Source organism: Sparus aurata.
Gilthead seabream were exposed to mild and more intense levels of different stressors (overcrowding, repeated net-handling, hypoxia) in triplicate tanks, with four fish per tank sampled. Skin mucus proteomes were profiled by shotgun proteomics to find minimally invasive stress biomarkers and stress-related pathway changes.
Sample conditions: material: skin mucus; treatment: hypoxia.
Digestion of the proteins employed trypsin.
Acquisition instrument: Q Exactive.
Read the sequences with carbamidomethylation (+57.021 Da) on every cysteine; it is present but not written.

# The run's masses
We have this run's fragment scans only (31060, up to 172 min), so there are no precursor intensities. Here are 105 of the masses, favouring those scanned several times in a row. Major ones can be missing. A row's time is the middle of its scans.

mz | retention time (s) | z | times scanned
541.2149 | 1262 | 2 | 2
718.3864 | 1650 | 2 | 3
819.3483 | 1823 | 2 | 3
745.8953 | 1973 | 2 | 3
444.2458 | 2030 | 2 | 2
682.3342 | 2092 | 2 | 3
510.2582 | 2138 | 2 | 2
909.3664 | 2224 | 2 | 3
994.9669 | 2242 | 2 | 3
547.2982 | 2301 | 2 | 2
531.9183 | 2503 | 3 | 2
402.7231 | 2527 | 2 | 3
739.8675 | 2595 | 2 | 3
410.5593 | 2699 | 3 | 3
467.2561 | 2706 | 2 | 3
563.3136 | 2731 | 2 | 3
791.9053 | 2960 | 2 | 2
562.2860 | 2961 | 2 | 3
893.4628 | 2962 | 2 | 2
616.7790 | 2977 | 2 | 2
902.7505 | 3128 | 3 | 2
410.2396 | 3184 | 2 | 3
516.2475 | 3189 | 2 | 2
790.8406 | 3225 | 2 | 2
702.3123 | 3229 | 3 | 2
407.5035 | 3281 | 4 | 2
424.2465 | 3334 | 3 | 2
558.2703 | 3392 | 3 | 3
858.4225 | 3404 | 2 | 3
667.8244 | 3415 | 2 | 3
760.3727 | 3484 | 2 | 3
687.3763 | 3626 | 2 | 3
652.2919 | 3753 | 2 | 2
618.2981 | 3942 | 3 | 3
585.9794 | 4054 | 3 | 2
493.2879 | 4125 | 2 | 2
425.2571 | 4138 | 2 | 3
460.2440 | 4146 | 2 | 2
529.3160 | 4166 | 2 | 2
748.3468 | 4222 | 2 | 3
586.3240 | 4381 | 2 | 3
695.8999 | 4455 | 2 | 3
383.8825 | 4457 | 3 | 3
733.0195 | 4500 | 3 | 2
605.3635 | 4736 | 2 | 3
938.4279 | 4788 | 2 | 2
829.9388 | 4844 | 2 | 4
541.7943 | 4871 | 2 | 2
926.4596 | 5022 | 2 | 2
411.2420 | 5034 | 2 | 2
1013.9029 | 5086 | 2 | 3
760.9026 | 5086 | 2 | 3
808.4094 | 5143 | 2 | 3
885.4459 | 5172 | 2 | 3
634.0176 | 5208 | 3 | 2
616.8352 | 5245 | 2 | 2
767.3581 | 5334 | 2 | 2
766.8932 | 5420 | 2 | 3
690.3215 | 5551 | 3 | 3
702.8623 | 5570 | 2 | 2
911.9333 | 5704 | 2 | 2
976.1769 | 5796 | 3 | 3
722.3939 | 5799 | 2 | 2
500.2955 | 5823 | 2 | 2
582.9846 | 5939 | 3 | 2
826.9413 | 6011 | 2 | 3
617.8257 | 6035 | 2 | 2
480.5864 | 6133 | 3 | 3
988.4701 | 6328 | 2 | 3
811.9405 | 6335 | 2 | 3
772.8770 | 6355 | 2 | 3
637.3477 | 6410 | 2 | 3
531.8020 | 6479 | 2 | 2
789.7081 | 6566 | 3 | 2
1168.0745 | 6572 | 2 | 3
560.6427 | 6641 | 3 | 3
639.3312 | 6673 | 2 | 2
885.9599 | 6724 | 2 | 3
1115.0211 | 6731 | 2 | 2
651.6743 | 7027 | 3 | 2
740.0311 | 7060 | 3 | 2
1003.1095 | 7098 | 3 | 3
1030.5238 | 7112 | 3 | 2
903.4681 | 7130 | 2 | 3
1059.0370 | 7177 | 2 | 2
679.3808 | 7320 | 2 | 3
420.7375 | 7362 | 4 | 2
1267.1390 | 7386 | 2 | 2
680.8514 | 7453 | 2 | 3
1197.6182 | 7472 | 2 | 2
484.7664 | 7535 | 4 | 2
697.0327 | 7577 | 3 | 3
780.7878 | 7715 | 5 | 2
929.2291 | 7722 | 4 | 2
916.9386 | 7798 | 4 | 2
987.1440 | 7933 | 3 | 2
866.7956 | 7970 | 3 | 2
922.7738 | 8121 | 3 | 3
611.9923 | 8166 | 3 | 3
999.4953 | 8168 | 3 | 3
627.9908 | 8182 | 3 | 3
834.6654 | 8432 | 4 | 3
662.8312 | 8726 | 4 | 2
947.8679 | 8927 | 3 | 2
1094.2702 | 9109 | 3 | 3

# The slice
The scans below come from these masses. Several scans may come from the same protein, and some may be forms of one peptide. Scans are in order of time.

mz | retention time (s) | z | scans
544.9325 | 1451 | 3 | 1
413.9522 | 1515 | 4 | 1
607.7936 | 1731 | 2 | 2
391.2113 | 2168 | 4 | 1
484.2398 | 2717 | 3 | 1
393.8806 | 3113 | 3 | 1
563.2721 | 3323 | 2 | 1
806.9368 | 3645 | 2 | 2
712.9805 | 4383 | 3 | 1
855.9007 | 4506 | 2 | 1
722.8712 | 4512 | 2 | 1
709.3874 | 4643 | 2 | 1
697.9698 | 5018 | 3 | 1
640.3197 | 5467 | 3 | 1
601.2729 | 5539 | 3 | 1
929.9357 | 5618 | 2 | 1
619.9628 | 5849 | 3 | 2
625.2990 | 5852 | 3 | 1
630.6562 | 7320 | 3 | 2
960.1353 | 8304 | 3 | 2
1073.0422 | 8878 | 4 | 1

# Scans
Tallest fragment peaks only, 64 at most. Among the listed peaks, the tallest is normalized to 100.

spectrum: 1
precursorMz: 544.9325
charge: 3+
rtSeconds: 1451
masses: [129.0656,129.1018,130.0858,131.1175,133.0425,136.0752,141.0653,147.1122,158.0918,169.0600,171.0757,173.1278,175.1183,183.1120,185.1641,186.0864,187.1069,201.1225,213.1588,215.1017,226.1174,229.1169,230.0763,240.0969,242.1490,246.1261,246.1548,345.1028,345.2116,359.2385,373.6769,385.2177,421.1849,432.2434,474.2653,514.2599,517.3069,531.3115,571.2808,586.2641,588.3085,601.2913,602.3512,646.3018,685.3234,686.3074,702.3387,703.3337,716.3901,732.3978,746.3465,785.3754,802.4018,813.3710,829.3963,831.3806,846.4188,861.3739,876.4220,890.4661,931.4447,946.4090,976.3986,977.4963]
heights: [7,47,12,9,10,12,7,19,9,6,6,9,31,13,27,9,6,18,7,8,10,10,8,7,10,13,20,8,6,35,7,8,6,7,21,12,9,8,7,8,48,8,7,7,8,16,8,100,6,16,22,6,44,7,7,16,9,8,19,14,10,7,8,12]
Fragment assignments:
- 703.33: y(6)
- 588.31: y(5)
- 802.40: y(7)
- 359.24: y(3)
- 175.12: y(1)
- 474.27: y(4)
- 246.15: y(2)
- 201.12: internal-EV-CO
- 686.31: y(6)-NH3
- 831.38: b(8)
- 514.26: b(5)
- 229.12: internal-EV
- 931.44: y(8)
- 186.09: b(2)
- 158.09: a(2)
- 702.34: b(7)
- 230.08: internal-DN
- 345.10: internal-DND
- 385.22: b(4)
- 601.29: b(6)
- 215.10: internal-VD
- 813.37: b(8)-H2O
- 571.28: y(5)-NH3
- 187.11: internal-VD-CO
- 785.38: y(7)-NH3
- 169.06: b(2)-NH3
Sequences that fit:
- ANKAESTEVDNDLAR, probability 0.99

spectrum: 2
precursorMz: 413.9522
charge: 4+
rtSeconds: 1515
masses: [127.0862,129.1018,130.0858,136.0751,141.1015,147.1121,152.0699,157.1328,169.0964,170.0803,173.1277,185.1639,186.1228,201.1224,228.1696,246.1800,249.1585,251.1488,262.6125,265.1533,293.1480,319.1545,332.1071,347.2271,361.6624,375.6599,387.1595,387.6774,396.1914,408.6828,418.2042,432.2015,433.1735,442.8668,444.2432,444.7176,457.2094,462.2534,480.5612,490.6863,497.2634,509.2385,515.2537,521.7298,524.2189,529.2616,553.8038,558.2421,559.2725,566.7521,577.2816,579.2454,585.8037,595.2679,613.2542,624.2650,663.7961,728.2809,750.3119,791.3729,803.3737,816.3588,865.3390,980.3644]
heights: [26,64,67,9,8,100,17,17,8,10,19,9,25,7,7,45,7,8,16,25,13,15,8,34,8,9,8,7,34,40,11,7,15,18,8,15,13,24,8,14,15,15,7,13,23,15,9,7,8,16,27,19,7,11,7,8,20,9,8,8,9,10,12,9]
Fragment assignments:
- 147.11: y(1)
- 130.09: y(1)-NH3
- 129.10: y(1)-H2O
- 246.18: y(2)
- 347.23: y(3)
- 577.28: y(5)
- 186.12: a(2)
- 462.25: y(4)
- 524.22: internal-HDRD
- 663.80: y(11)++
- 442.87: y(11)+++
- 595.27: y(10)++
- 803.37: y(7)
- 559.27: y(5)-H2O
- 480.56: y(12)+++
- 387.16: internal-DRD
- 444.24: y(4)-H2O
- 332.11: internal-DDT
- 228.17: y(2)-H2O
Sequences that fit:
- NVIHDRDPEDDTVK, probability 0.99

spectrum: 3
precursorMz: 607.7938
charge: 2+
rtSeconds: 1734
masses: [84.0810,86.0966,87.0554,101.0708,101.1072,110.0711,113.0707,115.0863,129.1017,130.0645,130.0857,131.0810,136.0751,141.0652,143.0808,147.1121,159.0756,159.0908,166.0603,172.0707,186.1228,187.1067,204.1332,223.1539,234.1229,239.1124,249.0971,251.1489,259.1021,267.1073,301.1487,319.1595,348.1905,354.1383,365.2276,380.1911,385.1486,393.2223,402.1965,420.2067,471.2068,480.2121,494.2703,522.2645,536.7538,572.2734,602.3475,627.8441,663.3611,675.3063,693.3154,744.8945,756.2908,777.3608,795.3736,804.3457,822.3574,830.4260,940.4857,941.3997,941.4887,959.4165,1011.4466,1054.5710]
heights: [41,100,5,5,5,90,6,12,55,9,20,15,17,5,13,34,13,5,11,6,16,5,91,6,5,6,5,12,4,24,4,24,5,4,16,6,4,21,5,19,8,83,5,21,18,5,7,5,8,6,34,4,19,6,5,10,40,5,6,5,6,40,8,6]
Fragment assignments:
- 86.10: immonium L/I
- 204.13: y(2)
- 110.07: immonium H
- 480.21: y(8)++
- 129.10: y(1)-H2O
- 84.08: immonium K-NH3
- 822.36: y(7)
- 959.42: y(8)
- 147.11: y(1)
- 693.32: y(6)
- 267.11: internal-HE
- 319.16: y(3)
- 522.26: b(5)
- 393.22: b(4)
- 130.09: y(1)-NH3
- 420.21: y(4)
- 536.75: y(9)++
- 186.12: y(2)-H2O
- 365.23: a(4)
- 143.08: b(2)
- 115.09: a(2)
- 251.15: internal-IH
- 804.35: y(7)-H2O
- 1011.45: b(9)
- 471.21: y(8)-H2O++
- 223.15: internal-IH-CO
- 239.11: internal-HE-CO
- 675.31: y(6)-H2O
- 380.19: internal-IHE
- 777.36: b(7)-H2O
- 572.27: y(10)++
- 187.11: y(2)-NH3
- 159.09: immonium W
- 941.40: y(8)-H2O
- 494.27: a(5)
- 249.10: internal-HE-H2O
- 402.20: y(4)-H2O
- 795.37: b(7)
- 101.11: immonium K
- 354.14: internal-HES
- 301.15: y(3)-H2O
Sequences that fit:
- AAIHESWTDGK, probability 0.99

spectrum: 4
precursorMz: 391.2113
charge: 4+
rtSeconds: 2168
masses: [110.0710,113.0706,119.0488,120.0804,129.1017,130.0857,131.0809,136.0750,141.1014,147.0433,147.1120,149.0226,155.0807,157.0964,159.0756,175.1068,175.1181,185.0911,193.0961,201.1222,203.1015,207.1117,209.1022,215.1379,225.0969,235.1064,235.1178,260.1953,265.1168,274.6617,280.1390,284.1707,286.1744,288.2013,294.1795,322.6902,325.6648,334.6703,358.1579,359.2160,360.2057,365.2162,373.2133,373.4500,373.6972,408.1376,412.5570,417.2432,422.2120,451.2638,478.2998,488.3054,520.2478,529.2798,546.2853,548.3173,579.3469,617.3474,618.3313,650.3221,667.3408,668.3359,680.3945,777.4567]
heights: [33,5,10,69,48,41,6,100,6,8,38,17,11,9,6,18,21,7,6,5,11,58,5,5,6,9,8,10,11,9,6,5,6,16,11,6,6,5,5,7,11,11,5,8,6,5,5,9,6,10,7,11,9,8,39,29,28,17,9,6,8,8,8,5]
Fragment assignments:
- 136.08: immonium Y
- 110.07: immonium H
- 548.32: y(4)
- 175.12: y(1)
- 288.20: y(2)
- 451.26: y(3)
- 618.33: y(10)++
- 274.66: y(4)++
- 373.45: y(13)++++
- 141.10: a(2)
- 373.70: y(13)++++ iso1
- 777.46: y(6)
- 412.56: y(10)+++
Sequences that fit:
- APGTPHSHTKPYIR, probability 0.90

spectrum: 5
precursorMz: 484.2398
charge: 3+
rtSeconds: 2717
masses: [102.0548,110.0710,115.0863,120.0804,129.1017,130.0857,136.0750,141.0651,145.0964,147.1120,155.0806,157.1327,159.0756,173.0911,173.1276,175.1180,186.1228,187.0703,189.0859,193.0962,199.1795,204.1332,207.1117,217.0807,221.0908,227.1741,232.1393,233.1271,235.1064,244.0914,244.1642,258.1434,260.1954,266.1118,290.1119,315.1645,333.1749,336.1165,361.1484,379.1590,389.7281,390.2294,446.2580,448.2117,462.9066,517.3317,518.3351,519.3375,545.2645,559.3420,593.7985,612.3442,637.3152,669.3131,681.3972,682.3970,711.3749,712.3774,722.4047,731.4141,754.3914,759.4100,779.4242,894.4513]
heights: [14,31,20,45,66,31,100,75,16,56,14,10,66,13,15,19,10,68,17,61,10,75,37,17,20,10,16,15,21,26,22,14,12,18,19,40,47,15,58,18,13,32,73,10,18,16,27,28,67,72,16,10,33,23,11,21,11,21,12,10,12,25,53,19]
Fragment assignments:
- 545.26: y(5)
- 120.08: immonium F
- 637.32: y(12)-CH4SO++
- 759.41: b(7)
- 669.31: y(12)++
- 175.12: y(1)
- 462.91: parent-CH4SO+++
- 232.14: y(2)
- 173.13: a(2)
- 102.05: immonium E
- 612.34: b(6)
- 731.41: a(7)
- 448.21: y(4)
Sequences that fit:
- LSSRPAFM(+15.99)PSEGR, probability 0.90

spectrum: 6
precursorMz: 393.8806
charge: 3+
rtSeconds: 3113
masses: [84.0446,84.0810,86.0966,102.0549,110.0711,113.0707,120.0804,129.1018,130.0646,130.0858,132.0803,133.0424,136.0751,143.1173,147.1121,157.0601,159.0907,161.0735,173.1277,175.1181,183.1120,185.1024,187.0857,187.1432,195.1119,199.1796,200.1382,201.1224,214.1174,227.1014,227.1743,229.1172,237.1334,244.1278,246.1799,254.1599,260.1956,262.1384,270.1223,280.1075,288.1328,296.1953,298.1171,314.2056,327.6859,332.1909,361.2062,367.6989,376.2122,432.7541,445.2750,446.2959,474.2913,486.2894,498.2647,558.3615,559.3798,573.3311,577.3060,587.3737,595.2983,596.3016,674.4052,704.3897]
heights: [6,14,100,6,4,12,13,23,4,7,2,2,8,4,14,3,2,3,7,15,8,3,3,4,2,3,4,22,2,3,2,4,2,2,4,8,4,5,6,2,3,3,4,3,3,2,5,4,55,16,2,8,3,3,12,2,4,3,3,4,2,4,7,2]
Fragment assignments:
- 86.10: immonium L/I
- 376.21: y(6)++
- 432.75: y(7)++
- 175.12: y(1)
- 498.26: y(4)
- 254.16: internal-PR
- 84.04: immonium E-H2O
- 102.05: a(1)
- 367.70: y(6)-NH3++
- 298.12: b(2)-H2O
- 327.69: y(5)++
- 227.10: internal-PE
- 577.31: internal-PRPPE
- 288.13: a(2)
- 159.09: immonium W
- 195.11: internal-PP
Sequences that fit:
- EWIPRPPER, probability 0.99

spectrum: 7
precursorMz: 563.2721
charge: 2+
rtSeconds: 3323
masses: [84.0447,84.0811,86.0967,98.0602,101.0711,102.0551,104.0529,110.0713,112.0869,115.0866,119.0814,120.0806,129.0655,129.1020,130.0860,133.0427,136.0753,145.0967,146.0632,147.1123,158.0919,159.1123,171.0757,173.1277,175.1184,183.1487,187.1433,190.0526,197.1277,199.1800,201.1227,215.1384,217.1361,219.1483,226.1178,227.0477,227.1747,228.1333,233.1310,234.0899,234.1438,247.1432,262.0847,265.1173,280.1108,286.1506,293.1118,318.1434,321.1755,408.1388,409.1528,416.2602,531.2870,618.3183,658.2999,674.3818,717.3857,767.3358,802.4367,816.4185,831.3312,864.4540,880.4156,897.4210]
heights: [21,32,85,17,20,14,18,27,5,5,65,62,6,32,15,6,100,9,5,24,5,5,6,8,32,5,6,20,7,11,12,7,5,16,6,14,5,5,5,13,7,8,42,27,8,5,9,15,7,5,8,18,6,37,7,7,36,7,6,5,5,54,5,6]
Fragment assignments:
- 86.10: immonium L/I
- 120.08: immonium F
- 864.45: y(7)
- 262.08: b(2)
- 618.32: y(5)
- 717.39: y(6)
- 175.12: y(1)
- 84.04: immonium Q-NH3
- 101.07: immonium Q
- 416.26: y(3)
- 234.09: a(2)
- 409.15: b(3)
- 133.04: immonium C(cam)
- 531.29: y(4)
- 158.09: y(1)-NH3
- 286.15: y(2)-NH3
- 112.09: immonium R-NH3
Sequences that fit:
- TCFVSDLQR, probability 0.99

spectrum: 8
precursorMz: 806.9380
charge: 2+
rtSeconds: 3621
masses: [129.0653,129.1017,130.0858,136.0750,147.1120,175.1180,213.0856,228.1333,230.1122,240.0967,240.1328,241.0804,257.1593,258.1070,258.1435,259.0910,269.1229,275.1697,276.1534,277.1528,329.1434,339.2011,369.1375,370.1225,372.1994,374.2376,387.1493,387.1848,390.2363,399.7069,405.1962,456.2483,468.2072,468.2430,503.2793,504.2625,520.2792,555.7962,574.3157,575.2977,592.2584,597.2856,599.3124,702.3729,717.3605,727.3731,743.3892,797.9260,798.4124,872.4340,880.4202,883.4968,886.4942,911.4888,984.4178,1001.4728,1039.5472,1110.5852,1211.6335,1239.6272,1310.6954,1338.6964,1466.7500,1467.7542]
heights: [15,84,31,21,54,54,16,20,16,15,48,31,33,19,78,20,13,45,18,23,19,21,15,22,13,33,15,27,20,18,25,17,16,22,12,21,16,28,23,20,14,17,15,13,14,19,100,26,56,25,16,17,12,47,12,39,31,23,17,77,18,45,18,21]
Fragment assignments:
- 129.10: y(1)-H2O
- 258.14: y(2)-NH3
- 1239.63: b(11)
- 798.41: b(7)
- 147.11: y(1)
- 911.49: b(8)
- 1338.70: b(12)
- 275.17: y(2)
- 374.24: y(3)
- 257.16: y(2)-H2O
- 130.09: y(1)-NH3
- 1039.55: b(9)
- 555.80: b(10)++
- 797.93: parent-H2O++
- 1110.59: b(10)
- 574.32: y(5)
- 1467.75: b(13) iso1
- 228.13: internal-VQ
- 329.14: internal-QAE
- 727.37: b(6)
- 1466.75: b(13)
- 1310.70: y(12)-NH3
- 399.71: b(7)++
- 1211.63: a(11)
- 456.25: b(8)++
- 883.50: a(8)
- 520.28: b(9)++
- 599.31: b(5)
- 702.37: y(6)
- 269.12: b(2)-NH3
- 886.49: y(8)
- 503.28: y(4)
Sequences that fit:
- EREAIQAIQAEVQK, probability 0.95
Likely interfering peptide: QEEVKEEEQAAM(+15.99)EEPAAVEEK (3+), giving b(2) 258.11, y(2) 276.15, b(3) 387.15, y(3) 405.20, y(4) 504.26, y(5) 575.30, y(7) 743.39, y(8) 872.43, y(9) 1001.47

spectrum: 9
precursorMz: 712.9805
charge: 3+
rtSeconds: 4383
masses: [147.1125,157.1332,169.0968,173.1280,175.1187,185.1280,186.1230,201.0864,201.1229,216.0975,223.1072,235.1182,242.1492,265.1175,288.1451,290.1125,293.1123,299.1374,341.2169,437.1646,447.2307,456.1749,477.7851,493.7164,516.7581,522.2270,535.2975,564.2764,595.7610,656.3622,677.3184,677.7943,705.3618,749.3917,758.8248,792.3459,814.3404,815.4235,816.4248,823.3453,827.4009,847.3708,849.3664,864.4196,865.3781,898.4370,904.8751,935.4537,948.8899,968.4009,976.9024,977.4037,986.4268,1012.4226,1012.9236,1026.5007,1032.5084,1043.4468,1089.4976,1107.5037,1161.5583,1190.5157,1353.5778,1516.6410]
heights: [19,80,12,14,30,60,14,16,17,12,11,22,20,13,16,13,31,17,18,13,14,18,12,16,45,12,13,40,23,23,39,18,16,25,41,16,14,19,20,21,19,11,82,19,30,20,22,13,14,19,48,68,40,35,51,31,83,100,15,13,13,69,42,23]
Fragment assignments:
- 1043.45: y(10)
- 849.37: y(8)
- 157.13: a(2)
- 1190.52: y(11)
- 977.40: y(17)++ iso1
- 185.13: b(2)
- 1012.92: y(18)++ iso1
- 976.90: y(17)++
- 1353.58: y(12)
- 758.82: y(13)++
- 986.43: y(9)
- 677.32: y(6)
- 1012.42: y(18)++
- 293.11: internal-YE
- 175.12: y(1)
- 595.76: y(11)++
- 1516.64: y(13)
- 904.88: y(15)++
- 823.35: y(14)++
- 242.15: b(3)
- 456.17: internal-YEY
- 493.72: y(9)++
- 792.35: y(7)
- 814.34: y(14)-H2O++
- 447.23: y(4)
- 437.16: internal-GSYE
- 265.12: internal-YE-CO
- 522.23: y(10)++
- 216.10: internal-QS
Sequences that fit:
- IAGSYEYYFGHGDTEQSGR, probability 0.99
Likely interfering peptide: HPAPFADELEPADGKPYER (3+), giving b(2) 235.12, y(4) 564.28, y(6) 749.39, y(7) 864.42, b(8) 865.38, y(8) 935.45, y(9) 1032.51, b(10) 1107.50

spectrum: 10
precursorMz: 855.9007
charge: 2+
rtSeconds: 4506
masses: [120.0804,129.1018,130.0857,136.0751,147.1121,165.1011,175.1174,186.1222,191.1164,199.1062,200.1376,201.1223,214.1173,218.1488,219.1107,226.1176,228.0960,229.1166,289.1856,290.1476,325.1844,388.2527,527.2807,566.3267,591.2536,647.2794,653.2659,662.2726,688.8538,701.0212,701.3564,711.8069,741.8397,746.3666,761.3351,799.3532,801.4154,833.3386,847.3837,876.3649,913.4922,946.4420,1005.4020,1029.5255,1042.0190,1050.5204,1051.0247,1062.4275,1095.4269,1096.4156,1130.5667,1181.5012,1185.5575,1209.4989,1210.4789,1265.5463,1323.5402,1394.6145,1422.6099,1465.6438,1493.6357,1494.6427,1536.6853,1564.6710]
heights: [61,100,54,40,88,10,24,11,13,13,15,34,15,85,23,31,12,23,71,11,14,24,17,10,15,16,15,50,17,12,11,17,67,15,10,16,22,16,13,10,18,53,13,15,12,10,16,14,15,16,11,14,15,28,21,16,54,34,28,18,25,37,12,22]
Fragment assignments:
- 129.10: y(1)-H2O
- 147.11: y(1)
- 218.15: y(2)
- 289.19: y(3)
- 741.84: y(13)++
- 120.08: immonium F
- 130.09: y(1)-NH3
- 1323.54: b(11)
- 662.27: b(11)++
- 1494.64: b(13) iso1
- 1394.61: a(12)
- 201.12: a(2)
- 1209.50: b(10)
- 1422.61: b(12)
- 1493.64: b(13)
- 388.25: y(4)
- 229.12: b(2)
- 1564.67: b(14)
- 1465.64: y(13)-NH3
- 711.81: b(12)++
- 799.35: y(14)++
- 200.14: y(2)-H2O
- 214.12: internal-NV
- 653.27: b(11)-H2O++
- 1062.43: b(9)
- 1181.50: a(10)
- 847.38: parent-NH3++
- 1005.40: b(8)
- 1536.69: a(14)
- 186.12: internal-NV-CO
- 876.36: b(7)
- 761.34: b(6)
Sequences that fit:
- IDMNMRDEGFNVAAK, probability 0.99

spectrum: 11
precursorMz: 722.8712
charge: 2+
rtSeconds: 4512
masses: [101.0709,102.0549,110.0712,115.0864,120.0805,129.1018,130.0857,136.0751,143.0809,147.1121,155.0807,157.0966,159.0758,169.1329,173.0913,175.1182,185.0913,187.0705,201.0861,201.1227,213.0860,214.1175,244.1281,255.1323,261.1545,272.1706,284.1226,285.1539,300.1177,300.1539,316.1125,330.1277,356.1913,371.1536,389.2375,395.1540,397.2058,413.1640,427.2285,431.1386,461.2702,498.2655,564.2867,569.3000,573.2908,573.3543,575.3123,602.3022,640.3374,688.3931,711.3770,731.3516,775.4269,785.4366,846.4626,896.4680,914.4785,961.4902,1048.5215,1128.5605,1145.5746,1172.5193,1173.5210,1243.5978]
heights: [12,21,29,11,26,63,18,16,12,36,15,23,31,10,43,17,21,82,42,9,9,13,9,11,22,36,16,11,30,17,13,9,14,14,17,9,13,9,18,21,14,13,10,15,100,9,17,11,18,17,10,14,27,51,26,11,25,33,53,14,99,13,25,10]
Fragment assignments:
- 573.29: y(11)++
- 1145.57: y(11)
- 187.07: b(2)
- 129.10: y(1)-H2O
- 1048.52: y(10)
- 147.11: y(1)
- 961.49: y(9)
- 159.08: a(2)
- 300.12: internal-PSD
- 775.43: y(7)
- 846.46: y(8)
- 157.10: internal-PS-CO
- 261.15: y(2)
- 185.09: internal-PS
- 130.09: y(1)-NH3
- 300.15: b(3)
- 688.39: y(6)
- 575.31: y(5)
- 461.27: y(4)
- 371.15: internal-PSDA
- 397.21: b(4)
- 564.29: y(11)-H2O++
- 201.12: internal-SL
- 244.13: y(2)-NH3
Sequences that fit:
- DALPSDASLNSLNK, probability 0.99
Likely interfering peptide: AEDDVEPDAILEK (2+), giving b(2) 201.09, b(3) 316.11, y(3) 389.24, b(4) 431.14, y(5) 573.35, y(7) 785.44, y(8) 914.48, y(11) 1243.60

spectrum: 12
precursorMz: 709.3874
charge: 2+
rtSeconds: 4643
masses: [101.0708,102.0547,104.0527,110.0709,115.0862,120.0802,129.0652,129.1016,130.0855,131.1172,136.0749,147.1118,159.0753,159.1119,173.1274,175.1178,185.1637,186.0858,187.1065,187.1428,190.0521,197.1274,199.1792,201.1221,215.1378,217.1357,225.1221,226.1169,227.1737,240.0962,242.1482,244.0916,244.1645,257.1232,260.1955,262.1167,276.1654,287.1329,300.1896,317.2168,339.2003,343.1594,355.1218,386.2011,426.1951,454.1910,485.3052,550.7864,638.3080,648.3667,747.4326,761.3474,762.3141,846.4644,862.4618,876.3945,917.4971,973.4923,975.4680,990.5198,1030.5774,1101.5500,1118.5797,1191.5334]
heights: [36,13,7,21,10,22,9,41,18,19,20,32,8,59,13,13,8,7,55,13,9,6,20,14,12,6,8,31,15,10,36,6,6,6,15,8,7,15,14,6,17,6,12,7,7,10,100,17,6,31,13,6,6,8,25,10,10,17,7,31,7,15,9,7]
Fragment assignments:
- 485.31: y(4)
- 159.11: a(2)
- 187.11: b(2)
- 129.10: y(1)-H2O
- 101.07: immonium Q
- 242.15: internal-LQ
- 147.11: y(1)
- 990.52: y(8)
- 226.12: internal-PQ
- 648.37: y(5)
- 862.46: y(7)
- 136.07: immonium Y
- 130.09: y(1)-NH3
- 550.79: y(9)-H2O++
- 973.49: y(8)-NH3
- 339.20: internal-PQI
- 260.20: y(2)
- 1101.55: y(9)-NH3
- 300.19: b(3)
- 747.43: y(6)
- 1118.58: y(9)
- 343.16: internal-QDV
- 257.12: internal-QQ
- 244.09: internal-QD
Sequences that fit:
- SVLQQDVYPQIK, probability 0.99

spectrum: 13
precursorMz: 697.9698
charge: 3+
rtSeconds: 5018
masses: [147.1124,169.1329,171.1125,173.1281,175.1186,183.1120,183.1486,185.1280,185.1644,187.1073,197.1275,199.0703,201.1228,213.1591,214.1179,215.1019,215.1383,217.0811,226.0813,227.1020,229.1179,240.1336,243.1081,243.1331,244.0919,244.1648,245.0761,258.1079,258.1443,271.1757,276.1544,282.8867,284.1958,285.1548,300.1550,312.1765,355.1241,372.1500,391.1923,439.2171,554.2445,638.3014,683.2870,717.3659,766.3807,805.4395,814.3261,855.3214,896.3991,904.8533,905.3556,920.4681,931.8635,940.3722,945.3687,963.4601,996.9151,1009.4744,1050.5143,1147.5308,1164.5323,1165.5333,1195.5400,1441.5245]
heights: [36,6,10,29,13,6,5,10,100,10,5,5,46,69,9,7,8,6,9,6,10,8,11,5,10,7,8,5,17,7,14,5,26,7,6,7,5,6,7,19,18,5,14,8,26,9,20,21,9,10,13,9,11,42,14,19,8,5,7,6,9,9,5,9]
Fragment assignments:
- 185.16: a(2)
- 213.16: b(2)
- 940.37: y(15)++
- 147.11: y(1)
- 284.20: b(3)
- 855.32: y(13)++
- 814.33: y(6)
- 439.22: y(3)
- 554.24: y(4)
- 258.14: y(2)-H2O
- 945.37: y(7)
- 276.15: y(2)
- 683.29: y(5)
- 905.36: y(14)++ iso1
- 931.86: y(15)-NH3++
- 243.11: internal-NQ
- 244.09: internal-EN
- 185.13: internal-LA
- 904.85: y(14)++
- 171.11: internal-AV
- 226.08: internal-EN-H2O
- 214.12: internal-VN
- 245.08: internal-ED
- 996.92: y(16)++
- 285.15: internal-AVN
- 372.15: internal-NQE
- 1147.53: b(10)
- 217.08: internal-ED-CO
- 258.11: internal-QE
Sequences that fit:
- VLAVNQENEQMMEDYEK plus a sodium ion in place of a proton (+21.982 Da), site not determined, probability 0.90

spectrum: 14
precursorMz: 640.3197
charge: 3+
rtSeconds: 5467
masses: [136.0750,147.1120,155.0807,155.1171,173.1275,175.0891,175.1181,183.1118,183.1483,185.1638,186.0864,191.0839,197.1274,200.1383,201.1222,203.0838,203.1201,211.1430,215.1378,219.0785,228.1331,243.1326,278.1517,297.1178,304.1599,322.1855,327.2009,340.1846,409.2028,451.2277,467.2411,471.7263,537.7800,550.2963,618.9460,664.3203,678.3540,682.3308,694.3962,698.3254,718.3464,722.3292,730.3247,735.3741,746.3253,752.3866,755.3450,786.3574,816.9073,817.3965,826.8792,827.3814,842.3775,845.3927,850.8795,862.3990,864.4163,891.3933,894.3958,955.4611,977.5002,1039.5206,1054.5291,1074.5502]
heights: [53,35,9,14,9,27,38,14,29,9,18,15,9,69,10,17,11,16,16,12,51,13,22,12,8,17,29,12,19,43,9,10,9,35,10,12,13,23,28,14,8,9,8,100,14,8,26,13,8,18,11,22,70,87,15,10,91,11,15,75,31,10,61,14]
Fragment assignments:
- 735.37: y(6)
- 864.42: y(7)
- 845.39: b(7)
- 136.08: immonium Y
- 451.23: y(3)
- 175.12: y(1)
- 550.30: y(4)
- 977.50: y(8)
- 682.33: b(6)
- 827.38: b(7)-H2O
- 817.40: a(7)
- 1074.55: y(9)
- 678.35: y(5)
- 664.32: b(6)-H2O
- 340.18: internal-PLE
- 203.12: a(2)
- 471.73: b(8)++
- 537.78: y(9)++
- 467.24: b(4)
- 304.16: y(2)
- 718.35: y(6)-NH3
Sequences that fit:
- VMVHTNYPLEGQVFER, probability 0.99

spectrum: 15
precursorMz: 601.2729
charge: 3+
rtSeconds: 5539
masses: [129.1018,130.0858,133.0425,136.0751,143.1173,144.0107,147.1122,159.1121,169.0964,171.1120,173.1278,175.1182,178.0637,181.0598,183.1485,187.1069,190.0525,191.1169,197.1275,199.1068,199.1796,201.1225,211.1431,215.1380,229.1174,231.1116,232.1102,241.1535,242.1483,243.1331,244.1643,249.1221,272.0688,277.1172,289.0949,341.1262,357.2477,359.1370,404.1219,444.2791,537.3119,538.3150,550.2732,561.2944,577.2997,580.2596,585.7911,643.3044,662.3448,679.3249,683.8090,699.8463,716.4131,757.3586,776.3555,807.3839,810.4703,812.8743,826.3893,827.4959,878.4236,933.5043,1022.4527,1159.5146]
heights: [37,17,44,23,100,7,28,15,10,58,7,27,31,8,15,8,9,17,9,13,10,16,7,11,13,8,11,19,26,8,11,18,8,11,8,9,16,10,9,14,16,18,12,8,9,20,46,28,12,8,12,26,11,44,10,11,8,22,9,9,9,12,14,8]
Fragment assignments:
- 585.79: y(9)++
- 757.36: y(12)++
- 133.04: a(1)
- 643.30: y(10)++
- 175.12: y(1)
- 699.85: y(11)++
- 136.08: immonium Y
- 812.87: y(13)-NH3++
- 550.27: y(8)++
- 807.38: y(6)-NH3
- 404.12: b(3)
- 289.09: b(2)
- 272.07: b(2)-NH3
Sequences that fit:
- CQDLDAFQSWGYRR, probability 0.90

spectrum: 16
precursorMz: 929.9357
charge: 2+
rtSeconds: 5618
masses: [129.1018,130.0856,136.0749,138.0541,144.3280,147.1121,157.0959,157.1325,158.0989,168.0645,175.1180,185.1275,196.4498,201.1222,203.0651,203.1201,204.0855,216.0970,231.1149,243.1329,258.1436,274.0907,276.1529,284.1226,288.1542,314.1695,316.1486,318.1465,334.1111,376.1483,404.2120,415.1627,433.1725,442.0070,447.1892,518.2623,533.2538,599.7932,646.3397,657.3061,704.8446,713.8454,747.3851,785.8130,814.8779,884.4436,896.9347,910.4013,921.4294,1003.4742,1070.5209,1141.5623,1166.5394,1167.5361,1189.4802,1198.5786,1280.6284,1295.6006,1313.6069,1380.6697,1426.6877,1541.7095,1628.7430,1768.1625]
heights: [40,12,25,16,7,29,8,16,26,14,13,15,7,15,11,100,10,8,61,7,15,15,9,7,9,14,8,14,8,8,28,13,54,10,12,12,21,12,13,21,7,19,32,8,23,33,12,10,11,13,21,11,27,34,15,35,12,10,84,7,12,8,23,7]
Fragment assignments:
- 203.12: a(2)
- 1313.61: y(12)
- 231.11: b(2)
- 433.17: b(4)
- 129.10: y(1)-H2O
- 1198.58: y(11)
- 884.44: y(8)
- 747.39: y(7)
- 147.11: y(1)
- 404.21: y(4)
- 814.88: y(15)++
- 1628.74: y(15)
- 533.25: y(5)
- 1070.52: y(9)
- 657.31: y(12)++
- 713.85: y(13)++
- 258.14: y(2)-H2O
- 318.15: b(3)
- 415.16: b(4)-H2O
- 646.34: y(6)
- 130.09: y(1)-NH3
- 599.79: y(11)++
- 1426.69: y(13)
- 203.07: internal-SD
- 1141.56: y(10)
- 1295.60: y(12)-H2O
- 276.15: y(2)
- 1541.71: y(14)
- 316.15: internal-SDI
- 243.13: internal-LE
- 704.84: y(13)-H2O++
Sequences that fit:
- MVSDIN(+0.98)GAWHTLEGAEK, probability 0.99

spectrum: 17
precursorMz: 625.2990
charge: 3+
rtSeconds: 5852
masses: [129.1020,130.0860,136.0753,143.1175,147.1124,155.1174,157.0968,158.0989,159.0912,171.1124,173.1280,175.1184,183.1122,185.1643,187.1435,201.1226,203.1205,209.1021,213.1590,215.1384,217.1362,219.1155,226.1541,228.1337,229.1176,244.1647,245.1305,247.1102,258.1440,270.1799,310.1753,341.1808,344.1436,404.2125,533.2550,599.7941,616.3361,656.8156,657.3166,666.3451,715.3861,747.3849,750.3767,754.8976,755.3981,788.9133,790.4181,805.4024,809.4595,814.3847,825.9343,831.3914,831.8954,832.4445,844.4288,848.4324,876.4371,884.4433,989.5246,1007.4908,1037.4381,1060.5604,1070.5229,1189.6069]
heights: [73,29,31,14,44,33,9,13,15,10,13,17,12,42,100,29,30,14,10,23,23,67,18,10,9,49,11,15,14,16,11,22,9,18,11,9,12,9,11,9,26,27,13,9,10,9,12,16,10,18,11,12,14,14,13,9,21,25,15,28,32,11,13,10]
Compared with scan 16, the neutral mass is about 15.02 Da heavier. Shared peaks include that scan's y(1), y(4), y(5), y(7), y(8), y(9) and y(11)++.
Fragment assignments:
- 129.10: y(1)-H2O
- 219.12: a(2)
- 147.11: y(1)
- 130.09: y(1)-NH3
- 747.38: y(7)
- 884.44: y(8)
- 404.21: y(4)
- 814.38: y(15)++
- 159.09: immonium W
- 247.11: b(2)
- 258.14: y(2)-H2O
- 1070.52: y(9)
- 183.11: b(2)-CH4SO
- 657.32: y(12)++ iso1
- 533.26: y(5)
- 599.79: y(11)++
- 656.82: y(12)++
Sequences that fit:
- M(+15.99)VSDINGAWHTLEGAEK, probability 0.99

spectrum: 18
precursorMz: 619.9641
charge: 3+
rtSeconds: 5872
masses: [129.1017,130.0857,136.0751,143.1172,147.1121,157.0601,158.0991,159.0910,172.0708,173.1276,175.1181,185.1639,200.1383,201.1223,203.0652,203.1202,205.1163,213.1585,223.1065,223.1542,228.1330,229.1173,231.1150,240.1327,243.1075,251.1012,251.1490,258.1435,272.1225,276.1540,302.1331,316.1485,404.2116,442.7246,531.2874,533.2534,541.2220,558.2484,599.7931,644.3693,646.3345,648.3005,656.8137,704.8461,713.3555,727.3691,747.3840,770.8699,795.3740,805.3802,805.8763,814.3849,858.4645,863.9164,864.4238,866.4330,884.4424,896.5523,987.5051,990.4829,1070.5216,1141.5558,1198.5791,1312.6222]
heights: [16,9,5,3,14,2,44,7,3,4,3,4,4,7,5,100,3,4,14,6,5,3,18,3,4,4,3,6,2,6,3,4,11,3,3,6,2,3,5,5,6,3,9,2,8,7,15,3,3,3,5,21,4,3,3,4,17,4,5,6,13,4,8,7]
Compared with scan 16, the neutral mass is about 0.99 Da lighter. Shared peaks include that scan's y(5), y(6), y(7), y(8), y(9), y(10), y(11) and y(11)++. Shifted by that mass, divided by the ion's charge: scan 16's y(12) to 1312.62, y(12)++ to 656.81, y(13)++ to 713.36, y(15)++ to 814.38.
Fragment assignments:
- 203.12: a(2)
- 814.38: y(15)++
- 231.12: b(2)
- 884.44: y(8)
- 129.10: y(1)-H2O
- 747.38: y(7)
- 147.11: y(1)
- 1070.52: y(9)
- 404.21: y(4)
- 130.09: y(1)-NH3
- 656.81: y(12)++
- 713.36: y(13)++
- 1198.58: y(11)
- 1312.62: y(12)
- 159.09: immonium W
- 201.12: internal-DI-CO
- 258.14: y(2)-H2O
- 533.25: y(5)
- 646.33: y(6)
- 276.15: y(2)
- 599.79: y(11)++
- 805.88: y(15)-NH3++
- 203.07: internal-SD
- 228.13: internal-IN
- 316.15: internal-SDI
- 243.11: internal-NGA
- 200.14: internal-IN-CO
- 1141.56: y(10)
- 866.43: y(8)-H2O
- 302.13: internal-VSD
- 864.42: y(16)++ iso1
- 805.38: y(15)-H2O++
- 648.30: y(12)-NH3++
- 442.72: y(8)++
- 770.87: y(14)++
- 172.07: internal-NG
- 863.92: y(16)++
- 229.12: internal-DI
- 704.85: y(13)-NH3++
Sequences that fit:
- MVSDINGAWHTLEGAEK, probability 0.99
Likely interfering peptide: SYEDVLENIR (2+), giving y(1) 175.12, b(2) 251.10, y(4) 531.29, y(5) 644.37, y(7) 858.46, y(8) 987.51

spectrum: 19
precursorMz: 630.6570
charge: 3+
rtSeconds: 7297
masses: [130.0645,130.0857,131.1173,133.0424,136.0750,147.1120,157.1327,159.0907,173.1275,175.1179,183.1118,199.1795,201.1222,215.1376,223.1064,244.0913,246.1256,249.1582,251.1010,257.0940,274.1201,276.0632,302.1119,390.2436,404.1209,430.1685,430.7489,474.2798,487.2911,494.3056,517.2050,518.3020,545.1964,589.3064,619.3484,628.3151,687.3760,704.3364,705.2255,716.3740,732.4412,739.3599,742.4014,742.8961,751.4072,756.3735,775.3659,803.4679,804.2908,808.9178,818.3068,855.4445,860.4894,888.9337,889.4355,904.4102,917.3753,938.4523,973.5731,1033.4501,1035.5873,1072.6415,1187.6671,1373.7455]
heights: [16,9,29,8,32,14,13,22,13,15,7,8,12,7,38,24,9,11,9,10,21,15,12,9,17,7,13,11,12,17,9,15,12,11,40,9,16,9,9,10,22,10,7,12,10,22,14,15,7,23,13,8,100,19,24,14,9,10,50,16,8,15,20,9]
Fragment assignments:
- 860.49: y(8)
- 973.57: y(9)
- 619.35: y(5)
- 889.44: y(15)++ iso1
- 244.09: internal-DQ
- 808.92: y(14)++
- 159.09: immonium W
- 274.12: b(2)
- 1187.67: y(11)
- 888.93: y(15)++
- 404.12: internal-CDQ
- 687.38: y(12)++
- 518.30: y(4)
- 1072.64: y(10)
- 803.47: y(7)
- 276.06: internal-CD
- 147.11: y(1)
- 818.31: b(6)
- 430.75: y(8)++
- 545.20: internal-DQWD
- 302.11: internal-WD
- 487.29: y(9)++
- 742.90: y(13)-NH3++
- 751.41: y(13)++
- 246.13: a(2)
- 130.09: y(1)-NH3
- 517.21: b(4)
- 917.38: b(7)
- 390.24: y(3)
- 1373.75: y(12)
- 133.04: immonium C(cam)
- 430.17: internal-DQW
- 215.14: internal-LT
- 742.40: y(13)-H2O++
Sequences that fit:
- ICDQWDVLGALTQSRK, probability 0.99

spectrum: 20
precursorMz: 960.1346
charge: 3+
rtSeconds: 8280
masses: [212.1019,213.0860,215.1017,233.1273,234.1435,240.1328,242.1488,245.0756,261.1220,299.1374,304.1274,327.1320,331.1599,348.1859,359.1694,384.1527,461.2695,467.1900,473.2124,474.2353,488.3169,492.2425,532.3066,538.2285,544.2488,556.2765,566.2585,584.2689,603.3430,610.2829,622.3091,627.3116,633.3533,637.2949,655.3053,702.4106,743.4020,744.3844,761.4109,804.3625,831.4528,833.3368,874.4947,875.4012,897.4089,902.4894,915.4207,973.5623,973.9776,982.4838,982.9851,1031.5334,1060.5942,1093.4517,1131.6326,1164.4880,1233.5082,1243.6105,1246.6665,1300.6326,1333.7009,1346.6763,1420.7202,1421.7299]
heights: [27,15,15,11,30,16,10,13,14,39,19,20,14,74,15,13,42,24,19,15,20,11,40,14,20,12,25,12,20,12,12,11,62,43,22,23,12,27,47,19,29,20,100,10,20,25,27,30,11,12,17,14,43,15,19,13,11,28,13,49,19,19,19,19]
Fragment assignments:
- 874.49: y(8)
- 348.19: y(3)
- 633.35: y(6)
- 761.41: y(7)
- 1060.59: y(10)
- 637.29: b(6)-H2O
- 461.27: y(4)
- 532.31: y(5)
- 299.14: a(2)
- 973.56: y(9)
- 234.14: y(2)
- 915.42: b(8)
- 212.10: internal-PN
- 744.38: y(7)-NH3
- 566.26: b(5)-H2O
- 467.19: b(4)-H2O
- 655.31: b(6)
- 327.13: b(2)
- 897.41: b(8)-H2O
- 544.25: internal-PNFNA
- 1131.63: y(11)
- 1421.73: y(14) iso1
- 1333.70: y(13)
- 1420.72: y(14)
- 473.21: internal-PNFN
- 982.99: y(19)++ iso1
- 359.17: internal-PNF
- 331.16: y(3)-NH3
- 261.12: internal-PY
- 1246.67: y(12)
- 384.15: b(3)
- 584.27: b(5)
- 982.48: y(19)++
- 556.28: a(5)
- 743.40: y(7)-H2O
- 973.98: y(19)-NH3++
- 233.13: internal-PY-CO
- 627.31: a(6)
- 242.15: internal-LQ
Sequences that fit:
- YYGTVAPYPNFNASSDASVLQTAINSK, probability 0.99

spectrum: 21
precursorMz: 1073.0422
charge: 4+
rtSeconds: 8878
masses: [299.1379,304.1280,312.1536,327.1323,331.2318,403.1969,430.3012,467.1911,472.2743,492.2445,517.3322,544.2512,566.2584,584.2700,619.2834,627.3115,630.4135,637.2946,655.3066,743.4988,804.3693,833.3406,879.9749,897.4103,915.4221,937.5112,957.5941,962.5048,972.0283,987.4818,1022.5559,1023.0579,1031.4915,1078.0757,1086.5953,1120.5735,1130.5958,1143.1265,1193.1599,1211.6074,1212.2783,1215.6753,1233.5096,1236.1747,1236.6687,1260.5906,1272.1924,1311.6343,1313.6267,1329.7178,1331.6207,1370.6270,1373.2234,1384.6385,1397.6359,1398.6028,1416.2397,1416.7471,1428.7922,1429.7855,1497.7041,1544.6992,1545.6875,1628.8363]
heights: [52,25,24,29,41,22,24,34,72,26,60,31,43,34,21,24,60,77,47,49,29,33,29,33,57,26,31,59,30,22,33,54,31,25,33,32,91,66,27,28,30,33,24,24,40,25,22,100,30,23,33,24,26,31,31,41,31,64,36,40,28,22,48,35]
Relative to scan 20, this peptide measures about 1410.76 Da heavier. Shared peaks include scan 20's b(2), b(5), b(6) and b(8).
Fragment assignments:
- 637.29: b(6)-H2O
- 1143.13: y(21)++
- 1416.75: y(27)++ iso1
- 517.33: y(5)
- 630.41: y(6)
- 915.42: b(8)
- 1023.06: y(19)++ iso1
- 299.14: a(2)
- 743.50: y(7)
- 1545.69: b(14)
- 655.31: b(6)
- 566.26: b(5)-H2O
- 331.23: y(3)
- 1236.67: y(23)++ iso1
- 1429.79: y(13)
- 584.27: b(5)
- 467.19: b(4)-H2O
- 1022.56: y(19)++
- 1215.68: y(11)
- 1086.60: y(20)++
- 897.41: b(8)-H2O
- 1416.24: y(27)++
- 544.25: internal-PNFNA
- 957.59: y(9)
- 1212.28: y(34)+++
- 972.03: y(18)++
- 327.13: b(2)
- 879.97: y(16)++
- 1078.08: y(20)-NH3++
- 430.30: y(4)
- 627.31: a(6)
- 1236.17: y(23)++
- 619.28: internal-PYPNF
Sequences that fit:
- YYGTVAPYPNFNASSDASVLQTAINSKDVEEDVIISVLAK, probability 0.99

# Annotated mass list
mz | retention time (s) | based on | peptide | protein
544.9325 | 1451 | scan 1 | ANKAESTEVDNDLAR | Annexin (A0A671XRZ8)
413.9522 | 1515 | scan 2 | NVIHDRDPEDDTVK | Annexin (A0A671XRZ8)
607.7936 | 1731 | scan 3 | AAIHESWTDGK | ACTN4
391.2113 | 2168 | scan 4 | APGTPHSHTKPYIR | RPL18
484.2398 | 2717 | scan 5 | LSSRPAFM(+15.99)PSEGR | ACTN4
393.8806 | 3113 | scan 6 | EWIPRPPER | pafah1b1
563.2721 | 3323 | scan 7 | TCFVSDLQR | ACTR10
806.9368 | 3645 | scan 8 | EREAIQAIQAEVQK | ACTN4
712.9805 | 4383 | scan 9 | IAGSYEYYFGHGDTEQSGR | AGL
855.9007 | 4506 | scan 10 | IDMNMRDEGFNVAAK | AGL
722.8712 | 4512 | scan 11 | DALPSDASLNSLNK | PPP3CA
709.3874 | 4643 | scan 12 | SVLQQDVYPQIK | AGL
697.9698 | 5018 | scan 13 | VLAVNQENEQMMEDYEK, carrying a sodium ion in place of a proton (+21.982 Da) at an undetermined site | ACTN4
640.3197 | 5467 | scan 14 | VMVHTNYPLEGQVFER | AGL
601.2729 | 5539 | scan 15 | CQDLDAFQSWGYRR | FUCA1
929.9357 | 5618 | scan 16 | MVSDIN(+0.98)GAWHTLEGAEK | ACTN4
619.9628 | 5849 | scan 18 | MVSDINGAWHTLEGAEK | ACTN4
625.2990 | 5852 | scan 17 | M(+15.99)VSDINGAWHTLEGAEK | ACTN4
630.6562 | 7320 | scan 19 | ICDQWDVLGALTQSRK | ACTN4
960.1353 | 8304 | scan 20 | YYGTVAPYPNFNASSDASVLQTAINSK | Annexin (A0A671XRZ8)
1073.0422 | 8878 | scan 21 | YYGTVAPYPNFNASSDASVLQTAINSKDVEEDVIISVLAK | Annexin (A0A671XRZ8)

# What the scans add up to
- Scans 1, 2, 20 and 21: 4 peptides of Annexin (LOC115592787, A0A671XRZ8). These scans cover residues 10-23, 32-71 and 186-200 of its 346 residues.
- Scans 3, 5, 8, 13, 16, 17, 18 and 19: 6 peptides of Actinin alpha 4 (ACTN4, A0A671WKF9). These scans cover residues 252-268, 334-363, 390-400, 466-481 and 551-564 of its 814 residues.
- Scans 9, 10, 12 and 14: 4 peptides of Glycogen debranching enzyme (AGL, A0A671UFB2). These scans cover residues 52-67, 95-113, 295-306 and 1236-1250 of its 1542 residues.